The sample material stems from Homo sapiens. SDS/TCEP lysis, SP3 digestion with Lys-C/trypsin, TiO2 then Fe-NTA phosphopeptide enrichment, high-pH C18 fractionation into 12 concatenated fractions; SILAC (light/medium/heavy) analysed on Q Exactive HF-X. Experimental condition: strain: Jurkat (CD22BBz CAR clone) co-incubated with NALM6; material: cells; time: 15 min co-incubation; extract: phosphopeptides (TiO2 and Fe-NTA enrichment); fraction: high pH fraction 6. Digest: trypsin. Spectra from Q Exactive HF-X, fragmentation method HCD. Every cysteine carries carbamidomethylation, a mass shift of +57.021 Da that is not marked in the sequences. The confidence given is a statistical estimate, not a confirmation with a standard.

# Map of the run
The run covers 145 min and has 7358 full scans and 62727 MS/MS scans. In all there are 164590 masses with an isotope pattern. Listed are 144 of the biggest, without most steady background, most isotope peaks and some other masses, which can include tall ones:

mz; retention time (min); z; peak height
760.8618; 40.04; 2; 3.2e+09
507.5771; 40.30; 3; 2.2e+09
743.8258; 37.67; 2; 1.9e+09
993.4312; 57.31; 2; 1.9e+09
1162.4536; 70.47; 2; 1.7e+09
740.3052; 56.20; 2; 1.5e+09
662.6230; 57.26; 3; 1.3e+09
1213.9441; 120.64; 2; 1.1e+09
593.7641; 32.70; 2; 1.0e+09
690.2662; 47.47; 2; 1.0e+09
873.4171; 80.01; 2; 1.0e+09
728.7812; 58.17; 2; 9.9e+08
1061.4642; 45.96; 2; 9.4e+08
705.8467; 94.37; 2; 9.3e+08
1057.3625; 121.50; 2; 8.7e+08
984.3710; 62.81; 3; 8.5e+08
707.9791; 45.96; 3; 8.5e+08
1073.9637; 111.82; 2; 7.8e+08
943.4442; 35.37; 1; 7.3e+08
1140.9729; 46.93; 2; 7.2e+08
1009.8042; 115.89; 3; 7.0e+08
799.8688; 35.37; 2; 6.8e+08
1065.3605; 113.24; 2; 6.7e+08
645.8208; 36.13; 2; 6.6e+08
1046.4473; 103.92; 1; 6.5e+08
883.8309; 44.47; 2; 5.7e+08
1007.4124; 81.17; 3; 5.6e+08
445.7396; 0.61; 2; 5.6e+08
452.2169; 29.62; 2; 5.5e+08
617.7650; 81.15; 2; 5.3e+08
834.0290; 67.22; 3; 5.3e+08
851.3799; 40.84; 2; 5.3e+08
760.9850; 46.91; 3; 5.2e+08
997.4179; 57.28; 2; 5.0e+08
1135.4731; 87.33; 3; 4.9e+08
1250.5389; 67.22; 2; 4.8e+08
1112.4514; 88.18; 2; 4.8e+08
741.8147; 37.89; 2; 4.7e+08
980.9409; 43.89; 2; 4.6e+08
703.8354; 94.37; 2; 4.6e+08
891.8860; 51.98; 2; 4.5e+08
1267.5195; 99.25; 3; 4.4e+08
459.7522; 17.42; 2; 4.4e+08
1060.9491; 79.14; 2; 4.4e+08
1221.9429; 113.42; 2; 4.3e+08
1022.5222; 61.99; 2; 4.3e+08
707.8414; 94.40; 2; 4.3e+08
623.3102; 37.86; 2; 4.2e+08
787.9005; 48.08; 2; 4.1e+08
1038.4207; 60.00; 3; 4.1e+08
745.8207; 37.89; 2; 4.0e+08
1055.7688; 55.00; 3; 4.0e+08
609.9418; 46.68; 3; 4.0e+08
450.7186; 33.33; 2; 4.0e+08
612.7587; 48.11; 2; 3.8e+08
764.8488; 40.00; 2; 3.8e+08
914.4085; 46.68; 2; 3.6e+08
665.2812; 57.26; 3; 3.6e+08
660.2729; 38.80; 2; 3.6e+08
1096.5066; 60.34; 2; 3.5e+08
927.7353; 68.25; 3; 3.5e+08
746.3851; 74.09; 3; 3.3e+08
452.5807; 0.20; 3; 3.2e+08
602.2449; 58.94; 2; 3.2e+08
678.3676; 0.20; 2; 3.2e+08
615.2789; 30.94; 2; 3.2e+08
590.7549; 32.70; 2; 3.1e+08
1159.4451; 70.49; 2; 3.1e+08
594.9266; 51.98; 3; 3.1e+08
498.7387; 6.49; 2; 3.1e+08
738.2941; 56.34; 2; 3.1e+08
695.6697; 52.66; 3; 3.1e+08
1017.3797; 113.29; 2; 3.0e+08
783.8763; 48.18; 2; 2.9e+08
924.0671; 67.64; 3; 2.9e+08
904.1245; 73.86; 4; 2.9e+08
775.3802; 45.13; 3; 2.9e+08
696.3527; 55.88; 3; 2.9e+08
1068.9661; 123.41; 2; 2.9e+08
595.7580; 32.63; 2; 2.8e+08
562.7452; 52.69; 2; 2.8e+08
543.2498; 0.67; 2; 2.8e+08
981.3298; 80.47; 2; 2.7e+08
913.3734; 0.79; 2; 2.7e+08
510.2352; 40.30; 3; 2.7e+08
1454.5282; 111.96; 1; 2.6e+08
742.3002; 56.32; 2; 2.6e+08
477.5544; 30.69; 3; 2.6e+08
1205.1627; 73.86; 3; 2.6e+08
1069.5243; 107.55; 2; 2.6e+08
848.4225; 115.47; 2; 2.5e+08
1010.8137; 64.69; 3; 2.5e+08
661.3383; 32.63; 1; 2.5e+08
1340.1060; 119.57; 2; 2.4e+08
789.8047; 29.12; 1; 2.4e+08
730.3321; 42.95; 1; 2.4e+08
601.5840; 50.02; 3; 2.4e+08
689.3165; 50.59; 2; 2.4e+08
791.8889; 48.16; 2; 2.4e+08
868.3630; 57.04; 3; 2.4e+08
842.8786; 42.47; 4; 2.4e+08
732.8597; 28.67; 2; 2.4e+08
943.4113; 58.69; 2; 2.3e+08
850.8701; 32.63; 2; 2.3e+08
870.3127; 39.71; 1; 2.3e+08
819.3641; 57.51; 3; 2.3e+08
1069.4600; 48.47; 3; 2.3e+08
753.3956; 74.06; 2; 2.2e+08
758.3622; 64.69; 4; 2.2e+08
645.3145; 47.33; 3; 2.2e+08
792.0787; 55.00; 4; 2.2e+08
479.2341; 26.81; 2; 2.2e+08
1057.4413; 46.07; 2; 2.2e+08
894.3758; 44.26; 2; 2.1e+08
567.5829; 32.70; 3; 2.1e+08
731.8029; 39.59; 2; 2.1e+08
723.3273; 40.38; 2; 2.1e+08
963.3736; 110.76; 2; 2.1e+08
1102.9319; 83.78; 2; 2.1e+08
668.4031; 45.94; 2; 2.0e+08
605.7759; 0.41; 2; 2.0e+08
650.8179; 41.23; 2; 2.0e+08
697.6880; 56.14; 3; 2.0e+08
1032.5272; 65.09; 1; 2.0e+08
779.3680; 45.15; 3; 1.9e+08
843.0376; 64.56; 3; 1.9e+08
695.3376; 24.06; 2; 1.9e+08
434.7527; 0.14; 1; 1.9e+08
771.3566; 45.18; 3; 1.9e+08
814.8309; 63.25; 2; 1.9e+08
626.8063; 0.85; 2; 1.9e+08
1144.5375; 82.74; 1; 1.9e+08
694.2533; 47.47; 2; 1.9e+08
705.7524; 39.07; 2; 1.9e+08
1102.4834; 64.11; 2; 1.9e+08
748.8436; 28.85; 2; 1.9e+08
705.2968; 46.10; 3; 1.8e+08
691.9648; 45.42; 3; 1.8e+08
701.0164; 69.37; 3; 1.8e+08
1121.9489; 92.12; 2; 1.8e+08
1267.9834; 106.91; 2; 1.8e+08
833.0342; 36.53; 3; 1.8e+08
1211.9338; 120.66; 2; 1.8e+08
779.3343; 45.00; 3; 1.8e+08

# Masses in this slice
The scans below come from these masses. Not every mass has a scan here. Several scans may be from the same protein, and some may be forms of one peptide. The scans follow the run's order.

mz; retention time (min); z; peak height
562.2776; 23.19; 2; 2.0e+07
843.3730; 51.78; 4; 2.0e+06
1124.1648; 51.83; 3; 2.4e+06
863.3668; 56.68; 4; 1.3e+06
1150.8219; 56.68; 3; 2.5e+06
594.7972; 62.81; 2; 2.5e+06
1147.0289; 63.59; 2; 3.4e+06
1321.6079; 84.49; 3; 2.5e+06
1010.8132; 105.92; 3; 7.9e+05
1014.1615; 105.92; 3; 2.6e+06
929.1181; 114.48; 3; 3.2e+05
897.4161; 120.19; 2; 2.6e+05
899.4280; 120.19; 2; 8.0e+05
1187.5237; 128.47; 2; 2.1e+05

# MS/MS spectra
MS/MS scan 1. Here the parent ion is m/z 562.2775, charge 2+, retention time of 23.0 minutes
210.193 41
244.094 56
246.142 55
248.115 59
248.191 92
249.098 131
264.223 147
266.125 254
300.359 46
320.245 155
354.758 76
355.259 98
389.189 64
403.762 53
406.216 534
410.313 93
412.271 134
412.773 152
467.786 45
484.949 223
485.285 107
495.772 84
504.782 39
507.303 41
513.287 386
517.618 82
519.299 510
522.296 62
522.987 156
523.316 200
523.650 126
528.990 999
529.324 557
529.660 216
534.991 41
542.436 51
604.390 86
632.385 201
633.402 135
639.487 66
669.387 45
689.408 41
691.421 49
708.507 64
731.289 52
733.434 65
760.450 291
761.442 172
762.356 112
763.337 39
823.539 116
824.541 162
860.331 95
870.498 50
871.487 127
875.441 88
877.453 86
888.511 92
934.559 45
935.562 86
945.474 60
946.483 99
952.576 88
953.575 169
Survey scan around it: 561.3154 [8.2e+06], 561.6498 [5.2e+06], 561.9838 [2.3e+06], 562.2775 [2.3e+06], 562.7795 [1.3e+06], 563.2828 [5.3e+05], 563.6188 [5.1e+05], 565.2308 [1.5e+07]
Top candidate: HQAS(+79.97)INELK(+4.03)
P(correct): 0.99
Next best: none
Labelled peaks:
mz,ion
248.115,b2-18
249.098,b2-17
264.223,y2
266.125,b2
507.303,y4
513.287,prec-98(2+)
689.408,y6-98
731.289,b6
760.450,y7-98
762.356,b7-98
860.331,b7
875.441,b8-98
888.511,y8-98

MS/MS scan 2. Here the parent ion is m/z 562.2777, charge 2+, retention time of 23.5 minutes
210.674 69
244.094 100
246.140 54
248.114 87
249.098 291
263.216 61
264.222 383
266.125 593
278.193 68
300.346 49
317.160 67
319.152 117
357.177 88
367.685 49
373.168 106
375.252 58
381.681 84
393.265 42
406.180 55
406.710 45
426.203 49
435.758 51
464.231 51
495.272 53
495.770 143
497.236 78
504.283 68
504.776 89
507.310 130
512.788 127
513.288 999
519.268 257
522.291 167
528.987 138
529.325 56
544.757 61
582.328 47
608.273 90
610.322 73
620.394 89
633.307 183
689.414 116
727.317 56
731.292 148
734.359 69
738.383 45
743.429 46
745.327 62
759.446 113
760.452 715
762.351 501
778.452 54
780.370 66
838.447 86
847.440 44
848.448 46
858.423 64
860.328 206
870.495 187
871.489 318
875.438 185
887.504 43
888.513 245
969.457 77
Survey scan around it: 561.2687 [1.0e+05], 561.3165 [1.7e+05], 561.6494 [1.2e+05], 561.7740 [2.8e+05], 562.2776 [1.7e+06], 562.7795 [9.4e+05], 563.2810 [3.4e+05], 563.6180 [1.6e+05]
The same precursor as scan 1 and at about the same time. The peaks in common include that scan's b2, b6, b7, y2 and y4.
Top candidate: HQAS(+79.97)INELK(+4.03)
P(correct): 0.99
Next best: none
Labelled peaks:
mz,ion
244.094,internal-NE
248.114,b2-18
249.098,b2-17
264.222,y2
266.125,b2
317.160,b6-98(2+)
319.152,b3-18
357.177,internal-INE
375.252,y3-18
381.681,b7-98(2+)
393.265,y3
406.180,b4-98
507.310,y4
513.288,prec-98(2+)
519.268,b5-98
620.394,y5
633.307,b6-98
689.414,y6-98
731.292,b6
760.452,y7-98
762.351,b7-98
858.423,y7
860.328,b7
875.438,b8-98
888.513,y8-98
969.457,y8-17

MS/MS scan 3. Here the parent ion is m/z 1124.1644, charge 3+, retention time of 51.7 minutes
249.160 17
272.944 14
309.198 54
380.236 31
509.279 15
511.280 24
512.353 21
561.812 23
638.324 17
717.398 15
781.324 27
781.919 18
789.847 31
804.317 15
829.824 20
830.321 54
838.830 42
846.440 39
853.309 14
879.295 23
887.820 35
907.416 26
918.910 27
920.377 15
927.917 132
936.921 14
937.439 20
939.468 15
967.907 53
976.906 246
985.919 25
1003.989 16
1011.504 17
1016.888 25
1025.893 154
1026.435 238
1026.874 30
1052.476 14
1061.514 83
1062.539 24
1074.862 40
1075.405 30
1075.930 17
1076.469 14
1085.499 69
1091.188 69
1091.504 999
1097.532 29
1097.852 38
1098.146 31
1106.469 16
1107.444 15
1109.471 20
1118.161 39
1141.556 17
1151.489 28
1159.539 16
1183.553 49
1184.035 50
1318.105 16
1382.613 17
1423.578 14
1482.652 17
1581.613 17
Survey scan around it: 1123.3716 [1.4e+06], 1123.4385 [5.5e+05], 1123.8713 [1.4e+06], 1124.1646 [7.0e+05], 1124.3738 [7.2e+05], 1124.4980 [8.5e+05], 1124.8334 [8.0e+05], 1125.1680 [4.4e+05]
Top candidate: R(+6.02)R(+6.02)PGASPTGETPTIEEGEEDEDEAS(+79.97)EAEGAR(+6.02)
P(correct): 0.90
Next best: none
Labelled peaks:
mz,ion
309.198,y3
509.279,y5
511.280,b10(2+)
561.812,b11(2+)
638.324,y6
717.398,b14(2+)
781.919,b15(2+)
846.440,b16(2+)
907.416,y9-98
939.468,b18(2+)
976.906,y18-98(2+)
1003.989,b19(2+)
1016.888,y18-18(2+)
1025.893,y18(2+)
1061.514,b20(2+)
1075.930,y20-98(2+)
1091.504,prec-98(3+)
1118.161,prec-18(3+)
1151.489,y11-98
1183.553,b22(2+)
1318.105,b25-98(2+)
1382.613,b26-98(2+)
1482.652,b28-98(2+)
1581.613,y15-98

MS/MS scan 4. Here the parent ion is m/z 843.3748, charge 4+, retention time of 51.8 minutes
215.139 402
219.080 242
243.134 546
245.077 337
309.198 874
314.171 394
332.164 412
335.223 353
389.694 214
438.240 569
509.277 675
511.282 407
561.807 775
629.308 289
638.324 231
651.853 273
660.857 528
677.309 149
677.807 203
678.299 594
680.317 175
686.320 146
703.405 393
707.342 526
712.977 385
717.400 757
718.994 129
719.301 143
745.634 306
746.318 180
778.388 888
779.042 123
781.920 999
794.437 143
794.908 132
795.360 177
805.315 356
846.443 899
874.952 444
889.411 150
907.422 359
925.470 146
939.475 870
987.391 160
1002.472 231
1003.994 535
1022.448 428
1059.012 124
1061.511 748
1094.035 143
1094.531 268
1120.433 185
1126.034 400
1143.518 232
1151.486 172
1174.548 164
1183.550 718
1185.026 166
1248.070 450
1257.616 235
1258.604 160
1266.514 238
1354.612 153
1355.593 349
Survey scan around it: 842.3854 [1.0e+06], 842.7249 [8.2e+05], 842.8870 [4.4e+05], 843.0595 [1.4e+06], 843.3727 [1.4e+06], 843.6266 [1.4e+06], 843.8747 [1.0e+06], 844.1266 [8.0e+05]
Same neutral mass as scan 3, at another charge and at about the same time. Recurring here: scan 3's b16(2+), b18(2+), b19(2+), b20(2+), b22(2+), y3, y5 and y6.
Top candidate: R(+6.02)R(+6.02)PGASPTGETPTIEEGEEDEDEAS(+79.97)EAEGAR(+6.02)
P(correct): 0.99
Next best: none
Labelled peaks:
mz,ion
215.139,internal-TI
243.134,internal-IE
245.077,internal-ED
309.198,y3
389.694,y8-98(2+)
438.240,y4
509.277,y5
511.282,b10(2+)
561.807,b11(2+)
638.324,y6
651.853,b13-18(2+)
660.857,b13(2+)
707.342,y7-98
717.400,b14(2+)
778.388,y8-98
781.920,b15(2+)
805.315,y7
846.443,b16(2+)
874.952,b17(2+)
907.422,y9-98
939.475,b18(2+)
987.391,y9-18
1003.994,b19(2+)
1022.448,y10-98
1061.511,b20(2+)
1120.433,y10
1126.034,b21(2+)
1151.486,y11-98
1174.548,b22-18(2+)
1183.550,b22(2+)
1248.070,b23(2+)
1266.514,y12-98

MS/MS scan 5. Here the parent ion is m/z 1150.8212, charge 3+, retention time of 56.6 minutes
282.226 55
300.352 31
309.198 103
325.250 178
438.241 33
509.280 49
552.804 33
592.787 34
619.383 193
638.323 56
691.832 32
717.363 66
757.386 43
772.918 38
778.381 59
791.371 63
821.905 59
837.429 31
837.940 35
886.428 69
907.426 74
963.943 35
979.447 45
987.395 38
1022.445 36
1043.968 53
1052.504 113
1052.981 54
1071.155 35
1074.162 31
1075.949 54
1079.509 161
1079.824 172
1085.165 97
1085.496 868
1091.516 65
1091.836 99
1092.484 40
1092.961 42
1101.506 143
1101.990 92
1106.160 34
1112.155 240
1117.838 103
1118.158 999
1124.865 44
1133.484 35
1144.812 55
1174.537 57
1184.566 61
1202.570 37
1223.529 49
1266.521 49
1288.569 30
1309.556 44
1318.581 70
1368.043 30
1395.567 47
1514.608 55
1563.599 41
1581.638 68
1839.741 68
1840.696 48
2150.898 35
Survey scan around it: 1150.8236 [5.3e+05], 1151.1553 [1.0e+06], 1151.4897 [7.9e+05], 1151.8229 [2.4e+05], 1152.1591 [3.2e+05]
Against scan 3, the neutral mass is about 79.97 Da heavier. The peaks in common include that scan's y3, y5 and y6. Moved by the same mass, divided by the ion's charge: that scan's b14(2+) to 757.386, b15(2+) to 821.905, b16(2+) to 886.428, b18(2+) to 979.447, b19(2+) to 1043.968.
Top candidate: R(+6.02)R(+6.02)PGAS(+79.97)PTGETPTIEEGEEDEDEAS(+79.97)EAEGAR(+6.02)
P(correct): 0.95
Next best: none
Labelled peaks:
mz,ion
309.198,y3
325.250,b2
438.241,y4
509.280,y5
552.804,b11-98(2+)
592.787,b11-18(2+)
619.383,b6-98
638.323,y6
691.832,b13-18(2+)
717.363,b6
757.386,b14(2+)
772.918,b15-98(2+)
778.381,y8-98
821.905,b15(2+)
837.429,b16-98(2+)
886.428,b16(2+)
907.426,y9-98
979.447,b18(2+)
987.395,y9-18
1022.445,y10-98
1043.968,b19(2+)
1052.504,b20-98(2+)
1075.949,y20-98(2+)
1092.484,b20-18(2+)
1092.961,b20-17(2+)
1101.506,b10
1118.158,prec-98(3+)
1144.812,prec-18(3+)
1174.537,b22-98(2+)
1184.566,b11-18
1202.570,b11
1223.529,b22(2+)
1266.521,y12-98
1318.581,y25-98(2+)
1395.567,y13-98
1514.608,y29-98(2+)
1563.599,y29(2+)
1581.638,y15-98
1839.741,y17-98
2150.898,y20-98

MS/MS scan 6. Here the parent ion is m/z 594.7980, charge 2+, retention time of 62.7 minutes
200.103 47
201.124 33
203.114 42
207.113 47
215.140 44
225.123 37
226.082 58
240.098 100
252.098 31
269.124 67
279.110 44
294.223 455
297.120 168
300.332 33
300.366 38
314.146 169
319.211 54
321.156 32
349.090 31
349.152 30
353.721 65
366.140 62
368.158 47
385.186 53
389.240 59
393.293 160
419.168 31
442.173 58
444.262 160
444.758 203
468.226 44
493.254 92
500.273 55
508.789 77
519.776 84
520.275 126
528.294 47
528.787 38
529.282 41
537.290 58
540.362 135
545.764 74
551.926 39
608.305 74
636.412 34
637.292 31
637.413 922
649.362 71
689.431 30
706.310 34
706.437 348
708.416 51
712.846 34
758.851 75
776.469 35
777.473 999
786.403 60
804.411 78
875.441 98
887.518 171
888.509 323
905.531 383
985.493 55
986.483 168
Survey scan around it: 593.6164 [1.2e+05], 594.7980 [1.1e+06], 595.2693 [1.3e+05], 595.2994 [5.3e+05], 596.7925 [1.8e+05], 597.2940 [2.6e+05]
Top candidate: GQQAS(+79.97)PFVLR(+6.02)
P(correct): 0.99
Next best: none
Labelled peaks:
mz,ion
200.103,internal-QA
294.223,y2
297.120,b3-17
314.146,b3
319.211,y5(2+)
353.721,y6-98(2+)
368.158,b4-17
385.186,b4
389.240,y7-98(2+)
393.293,y3
493.254,y8-18(2+)
540.362,y4
637.413,y5
706.437,y6-98
777.473,y7-98
786.403,y6-18
804.411,y6
905.531,y8-98
985.493,y8-18
986.483,y8-17

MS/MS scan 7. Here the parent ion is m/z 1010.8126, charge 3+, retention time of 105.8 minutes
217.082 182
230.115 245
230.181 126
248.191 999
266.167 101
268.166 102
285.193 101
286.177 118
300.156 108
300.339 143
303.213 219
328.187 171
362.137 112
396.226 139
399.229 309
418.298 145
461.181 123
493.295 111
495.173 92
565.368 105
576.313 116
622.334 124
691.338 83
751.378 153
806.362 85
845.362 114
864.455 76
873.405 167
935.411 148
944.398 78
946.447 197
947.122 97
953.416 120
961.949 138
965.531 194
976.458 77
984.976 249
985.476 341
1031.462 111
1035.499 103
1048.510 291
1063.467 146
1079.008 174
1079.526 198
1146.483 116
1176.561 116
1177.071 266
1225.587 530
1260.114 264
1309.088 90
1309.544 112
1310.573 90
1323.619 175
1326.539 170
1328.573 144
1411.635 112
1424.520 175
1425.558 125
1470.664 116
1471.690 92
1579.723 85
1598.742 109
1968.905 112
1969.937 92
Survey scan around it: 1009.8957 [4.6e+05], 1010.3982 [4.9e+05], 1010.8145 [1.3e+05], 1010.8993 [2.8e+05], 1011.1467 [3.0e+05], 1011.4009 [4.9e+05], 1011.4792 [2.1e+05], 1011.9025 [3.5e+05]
Top candidate: ALTQPS(+79.97)PVSTPSSVQFFLQEDDSADRK
P(correct): 0.99
Next best: none
Labelled peaks:
mz,ion
268.166,b3-18
286.177,b3
303.213,y2
396.226,b4-18
461.181,internal-PS(+79.97)PV
576.313,y5
691.338,y6
806.362,y7
935.411,y8
944.398,b9-17
976.458,y17-17(2+)
984.976,y17(2+)
985.476,y17(2+)+i
1035.499,y18(2+)
1063.467,y9
1079.008,y19(2+)
1176.561,y10
1177.071,y21(2+)
1260.114,y23-98(2+)
1309.088,y23(2+)
1323.619,y11
1470.664,y12
1471.690,y26-17(2+)
1598.742,y13
1968.905,y17

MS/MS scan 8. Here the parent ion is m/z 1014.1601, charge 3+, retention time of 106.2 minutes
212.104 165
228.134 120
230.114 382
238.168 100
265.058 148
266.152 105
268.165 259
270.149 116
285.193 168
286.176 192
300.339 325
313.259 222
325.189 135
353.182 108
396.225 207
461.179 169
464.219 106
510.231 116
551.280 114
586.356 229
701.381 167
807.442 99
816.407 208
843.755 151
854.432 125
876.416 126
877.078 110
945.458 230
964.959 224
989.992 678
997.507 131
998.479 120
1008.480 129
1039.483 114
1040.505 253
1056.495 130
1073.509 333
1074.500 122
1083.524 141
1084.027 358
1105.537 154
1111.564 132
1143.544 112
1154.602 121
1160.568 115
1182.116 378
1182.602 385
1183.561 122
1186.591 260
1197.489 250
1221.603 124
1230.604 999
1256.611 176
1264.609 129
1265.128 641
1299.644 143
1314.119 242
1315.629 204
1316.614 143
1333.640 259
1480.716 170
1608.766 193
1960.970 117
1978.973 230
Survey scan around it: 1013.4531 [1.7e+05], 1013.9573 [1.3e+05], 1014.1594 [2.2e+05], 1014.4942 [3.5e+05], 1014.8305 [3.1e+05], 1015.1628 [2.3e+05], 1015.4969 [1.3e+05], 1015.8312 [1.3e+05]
Relative to scan 7, the neutral mass is about 10.04 Da heavier. Recurring here: that scan's b3. Moved by the same mass: scan 7's y2 to 313.259, y5 to 586.356, y6 to 701.381, y7 to 816.407, y8 to 945.458.
Top candidate: ALTQPS(+79.97)PVSTPSSVQFFLQEDDSADR(+6.02)K(+4.03)
P(correct): 0.98
Next best: none
Labelled peaks:
mz,ion
212.104,internal-TQ-18
228.134,internal-VQ
230.114,internal-TQ
265.058,internal-PS(+79.97)
268.165,b3-18
286.176,b3
313.259,y2
396.225,b4-18
461.179,internal-PS(+79.97)PV
464.219,y8-18(2+)
586.356,y5
701.381,y6
816.407,y7
854.432,y14(2+)
945.458,y8
989.992,y17(2+)
1008.480,prec-17(3+)
1040.505,y18(2+)
1056.495,y9-17
1073.509,y9
1084.027,y19(2+)
1186.591,y10
1265.128,y23-98(2+)
1314.119,y23(2+)
1480.716,y12
1960.970,y17-18
1978.973,y17

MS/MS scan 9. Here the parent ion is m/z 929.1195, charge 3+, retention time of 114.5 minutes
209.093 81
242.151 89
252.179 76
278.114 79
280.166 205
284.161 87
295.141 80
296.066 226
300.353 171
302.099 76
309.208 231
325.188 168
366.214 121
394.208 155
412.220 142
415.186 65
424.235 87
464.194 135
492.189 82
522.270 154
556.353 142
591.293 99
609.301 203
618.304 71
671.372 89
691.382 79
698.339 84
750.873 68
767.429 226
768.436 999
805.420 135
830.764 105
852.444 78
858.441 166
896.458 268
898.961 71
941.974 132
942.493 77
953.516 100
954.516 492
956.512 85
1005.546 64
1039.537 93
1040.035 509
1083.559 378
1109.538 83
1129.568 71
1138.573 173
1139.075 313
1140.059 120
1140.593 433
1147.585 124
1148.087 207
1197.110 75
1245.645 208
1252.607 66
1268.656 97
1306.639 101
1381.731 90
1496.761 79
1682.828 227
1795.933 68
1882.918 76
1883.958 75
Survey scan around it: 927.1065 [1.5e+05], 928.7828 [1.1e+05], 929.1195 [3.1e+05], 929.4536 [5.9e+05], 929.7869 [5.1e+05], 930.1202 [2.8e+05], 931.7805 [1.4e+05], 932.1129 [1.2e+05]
Top candidate: NT(+79.97)PVQSPVSLGEDLQWWPDK(+4.03)DGTK(+4.03)
P(correct): 0.99
Next best: none
Labelled peaks:
mz,ion
242.151,internal-LQ
284.161,internal-SPV
295.141,b3-98
296.066,b2
302.099,internal-GED
309.208,y3
325.188,internal-PVQ
394.208,b4-98
412.220,internal-PVQS
415.186,internal-LGED
424.235,y4
464.194,a4
492.189,b4
522.270,b5-98
556.353,y5
609.301,b6-98
618.304,internal-PDK(+4.03)DGT
671.372,y6
691.382,y11(2+)
768.436,y7
805.420,b8-98
830.764,y22(3+)
896.458,prec-98(3+)
941.974,y16(2+)
954.516,y8
1005.546,b10-98
1040.035,y18(2+)
1083.559,y19(2+)
1138.573,y20-18(2+)
1139.075,y20-17(2+)
1140.593,y9
1147.585,y20(2+)
1148.087,y20(2+)+i
1197.110,y21(2+)
1245.645,y22(2+)
1268.656,y10
1306.639,b13-98
1381.731,y11
1496.761,y12
1682.828,y14
1795.933,y15
1882.918,y16

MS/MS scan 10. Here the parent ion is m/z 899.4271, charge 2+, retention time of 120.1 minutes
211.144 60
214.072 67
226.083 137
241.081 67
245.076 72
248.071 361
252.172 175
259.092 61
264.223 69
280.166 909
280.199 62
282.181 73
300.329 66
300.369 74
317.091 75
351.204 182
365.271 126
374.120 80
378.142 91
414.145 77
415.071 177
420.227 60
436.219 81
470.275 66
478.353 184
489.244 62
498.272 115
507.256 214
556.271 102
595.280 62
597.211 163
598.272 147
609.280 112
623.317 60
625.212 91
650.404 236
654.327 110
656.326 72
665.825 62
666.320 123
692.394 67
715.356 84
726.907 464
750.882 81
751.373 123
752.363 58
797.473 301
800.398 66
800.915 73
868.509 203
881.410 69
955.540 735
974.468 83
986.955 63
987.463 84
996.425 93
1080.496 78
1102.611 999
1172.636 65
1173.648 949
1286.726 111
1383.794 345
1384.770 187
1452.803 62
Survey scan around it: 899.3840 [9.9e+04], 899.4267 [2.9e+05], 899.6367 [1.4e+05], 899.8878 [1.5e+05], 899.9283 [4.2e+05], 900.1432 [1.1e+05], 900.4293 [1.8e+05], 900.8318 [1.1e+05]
Top candidate: SCS(+79.97)PLAFSAFGDLTIK(+4.03)
P(correct): 0.99
Next best: none
Labelled peaks:
mz,ion
211.144,internal-PL
248.071,b2
264.223,y2
282.181,internal-PLA
317.091,b3-98
365.271,y3
378.142,internal-S(+79.97)PL
414.145,b4-98
415.071,b3
478.353,y4
597.211,a5
598.272,b6-98
625.212,b5
650.404,y6
692.394,y13(2+)
726.907,y14-98(2+)
797.473,y7
868.509,y8
955.540,y9
1102.611,y10
1173.648,y11
1286.726,y12
1383.794,y13
1452.803,y14-98

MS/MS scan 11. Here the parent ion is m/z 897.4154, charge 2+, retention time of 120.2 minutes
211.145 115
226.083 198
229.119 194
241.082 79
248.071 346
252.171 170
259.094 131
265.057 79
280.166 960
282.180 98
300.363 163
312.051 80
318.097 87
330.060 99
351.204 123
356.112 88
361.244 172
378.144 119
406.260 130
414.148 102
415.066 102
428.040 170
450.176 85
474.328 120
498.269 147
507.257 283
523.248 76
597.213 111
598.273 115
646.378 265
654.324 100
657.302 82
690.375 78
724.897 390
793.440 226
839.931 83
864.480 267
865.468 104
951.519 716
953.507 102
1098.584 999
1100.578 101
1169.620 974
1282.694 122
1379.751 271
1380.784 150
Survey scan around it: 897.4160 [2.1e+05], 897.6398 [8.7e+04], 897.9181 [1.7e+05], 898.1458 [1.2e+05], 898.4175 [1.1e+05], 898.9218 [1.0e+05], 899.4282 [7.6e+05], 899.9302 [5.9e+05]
Compared with scan 10, the neutral mass is about 4.02 Da lighter. The peaks in common include scan 10's b2 and b3. Shifted by that mass: scan 10's y3 to 361.244, y4 to 474.328, y6 to 646.378, y7 to 793.440, y8 to 864.480.
Top candidate: SCS(+79.97)PLAFSAFGDLTIK
P(correct): 0.98
Next best: none
Labelled peaks:
mz,ion
211.145,internal-PL
229.119,internal-DL
248.071,b2
265.057,internal-S(+79.97)P
282.180,internal-PLA
361.244,y3
378.144,internal-S(+79.97)PL
414.148,b4-98
415.066,b3
474.328,y4
598.273,b6-98
646.378,y6
690.375,y13(2+)
724.897,y14-98(2+)
793.440,y7
864.480,y8
951.519,y9
1098.584,y10
1169.620,y11
1282.694,y12
1379.751,y13

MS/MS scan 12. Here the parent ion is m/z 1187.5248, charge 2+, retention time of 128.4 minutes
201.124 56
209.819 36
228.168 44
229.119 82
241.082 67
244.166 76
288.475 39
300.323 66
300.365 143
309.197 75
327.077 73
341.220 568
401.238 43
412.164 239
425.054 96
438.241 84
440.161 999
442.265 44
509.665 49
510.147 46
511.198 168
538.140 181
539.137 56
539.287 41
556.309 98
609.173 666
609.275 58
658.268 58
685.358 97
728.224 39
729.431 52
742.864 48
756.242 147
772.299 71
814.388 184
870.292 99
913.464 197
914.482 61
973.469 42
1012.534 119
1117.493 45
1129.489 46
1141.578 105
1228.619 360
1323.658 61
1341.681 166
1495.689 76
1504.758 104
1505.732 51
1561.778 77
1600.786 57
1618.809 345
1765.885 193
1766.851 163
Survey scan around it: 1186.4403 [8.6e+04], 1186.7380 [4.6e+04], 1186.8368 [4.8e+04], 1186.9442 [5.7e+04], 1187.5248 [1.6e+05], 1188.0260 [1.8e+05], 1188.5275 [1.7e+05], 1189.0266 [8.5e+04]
Top candidate: unidentified

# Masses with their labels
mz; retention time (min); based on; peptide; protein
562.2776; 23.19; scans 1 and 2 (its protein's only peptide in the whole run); HQAS(+79.97)INELK(+4.03); EPB41L1 (rests on one peptide)
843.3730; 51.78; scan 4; R(+6.02)R(+6.02)PGASPTGETPTIEEGEEDEDEAS(+79.97)EAEGAR(+6.02); SLC4A2
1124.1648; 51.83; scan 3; R(+6.02)R(+6.02)PGASPTGETPTIEEGEEDEDEAS(+79.97)EAEGAR(+6.02); SLC4A2
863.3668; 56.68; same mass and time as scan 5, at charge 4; R(+6.02)R(+6.02)PGAS(+79.97)PTGETPTIEEGEEDEDEAS(+79.97)EAEGAR(+6.02); SLC4A2
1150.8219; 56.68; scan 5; R(+6.02)R(+6.02)PGAS(+79.97)PTGETPTIEEGEEDEDEAS(+79.97)EAEGAR(+6.02); SLC4A2
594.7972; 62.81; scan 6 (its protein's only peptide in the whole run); GQQAS(+79.97)PFVLR(+6.02); MED18 (rests on one peptide)
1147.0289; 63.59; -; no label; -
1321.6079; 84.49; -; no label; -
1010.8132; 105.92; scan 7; ALTQPS(+79.97)PVSTPSSVQFFLQEDDSADRK; SLC4A2
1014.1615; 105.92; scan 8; ALTQPS(+79.97)PVSTPSSVQFFLQEDDSADR(+6.02)K(+4.03); SLC4A2
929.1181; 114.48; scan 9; NT(+79.97)PVQSPVSLGEDLQWWPDK(+4.03)DGTK(+4.03); UBR5
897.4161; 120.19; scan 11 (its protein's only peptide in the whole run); SCS(+79.97)PLAFSAFGDLTIK; MVB12A (rests on one peptide)
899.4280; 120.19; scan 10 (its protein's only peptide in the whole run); SCS(+79.97)PLAFSAFGDLTIK(+4.03); MVB12A (rests on one peptide)
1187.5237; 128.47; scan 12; no label; -

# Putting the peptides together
- Scans 3, 4, 5, 7 and 8: 2 peptides of Anion exchange protein 2 (SLC4A2, P04920). These scans cover residues 108-165 of its 1241 residues.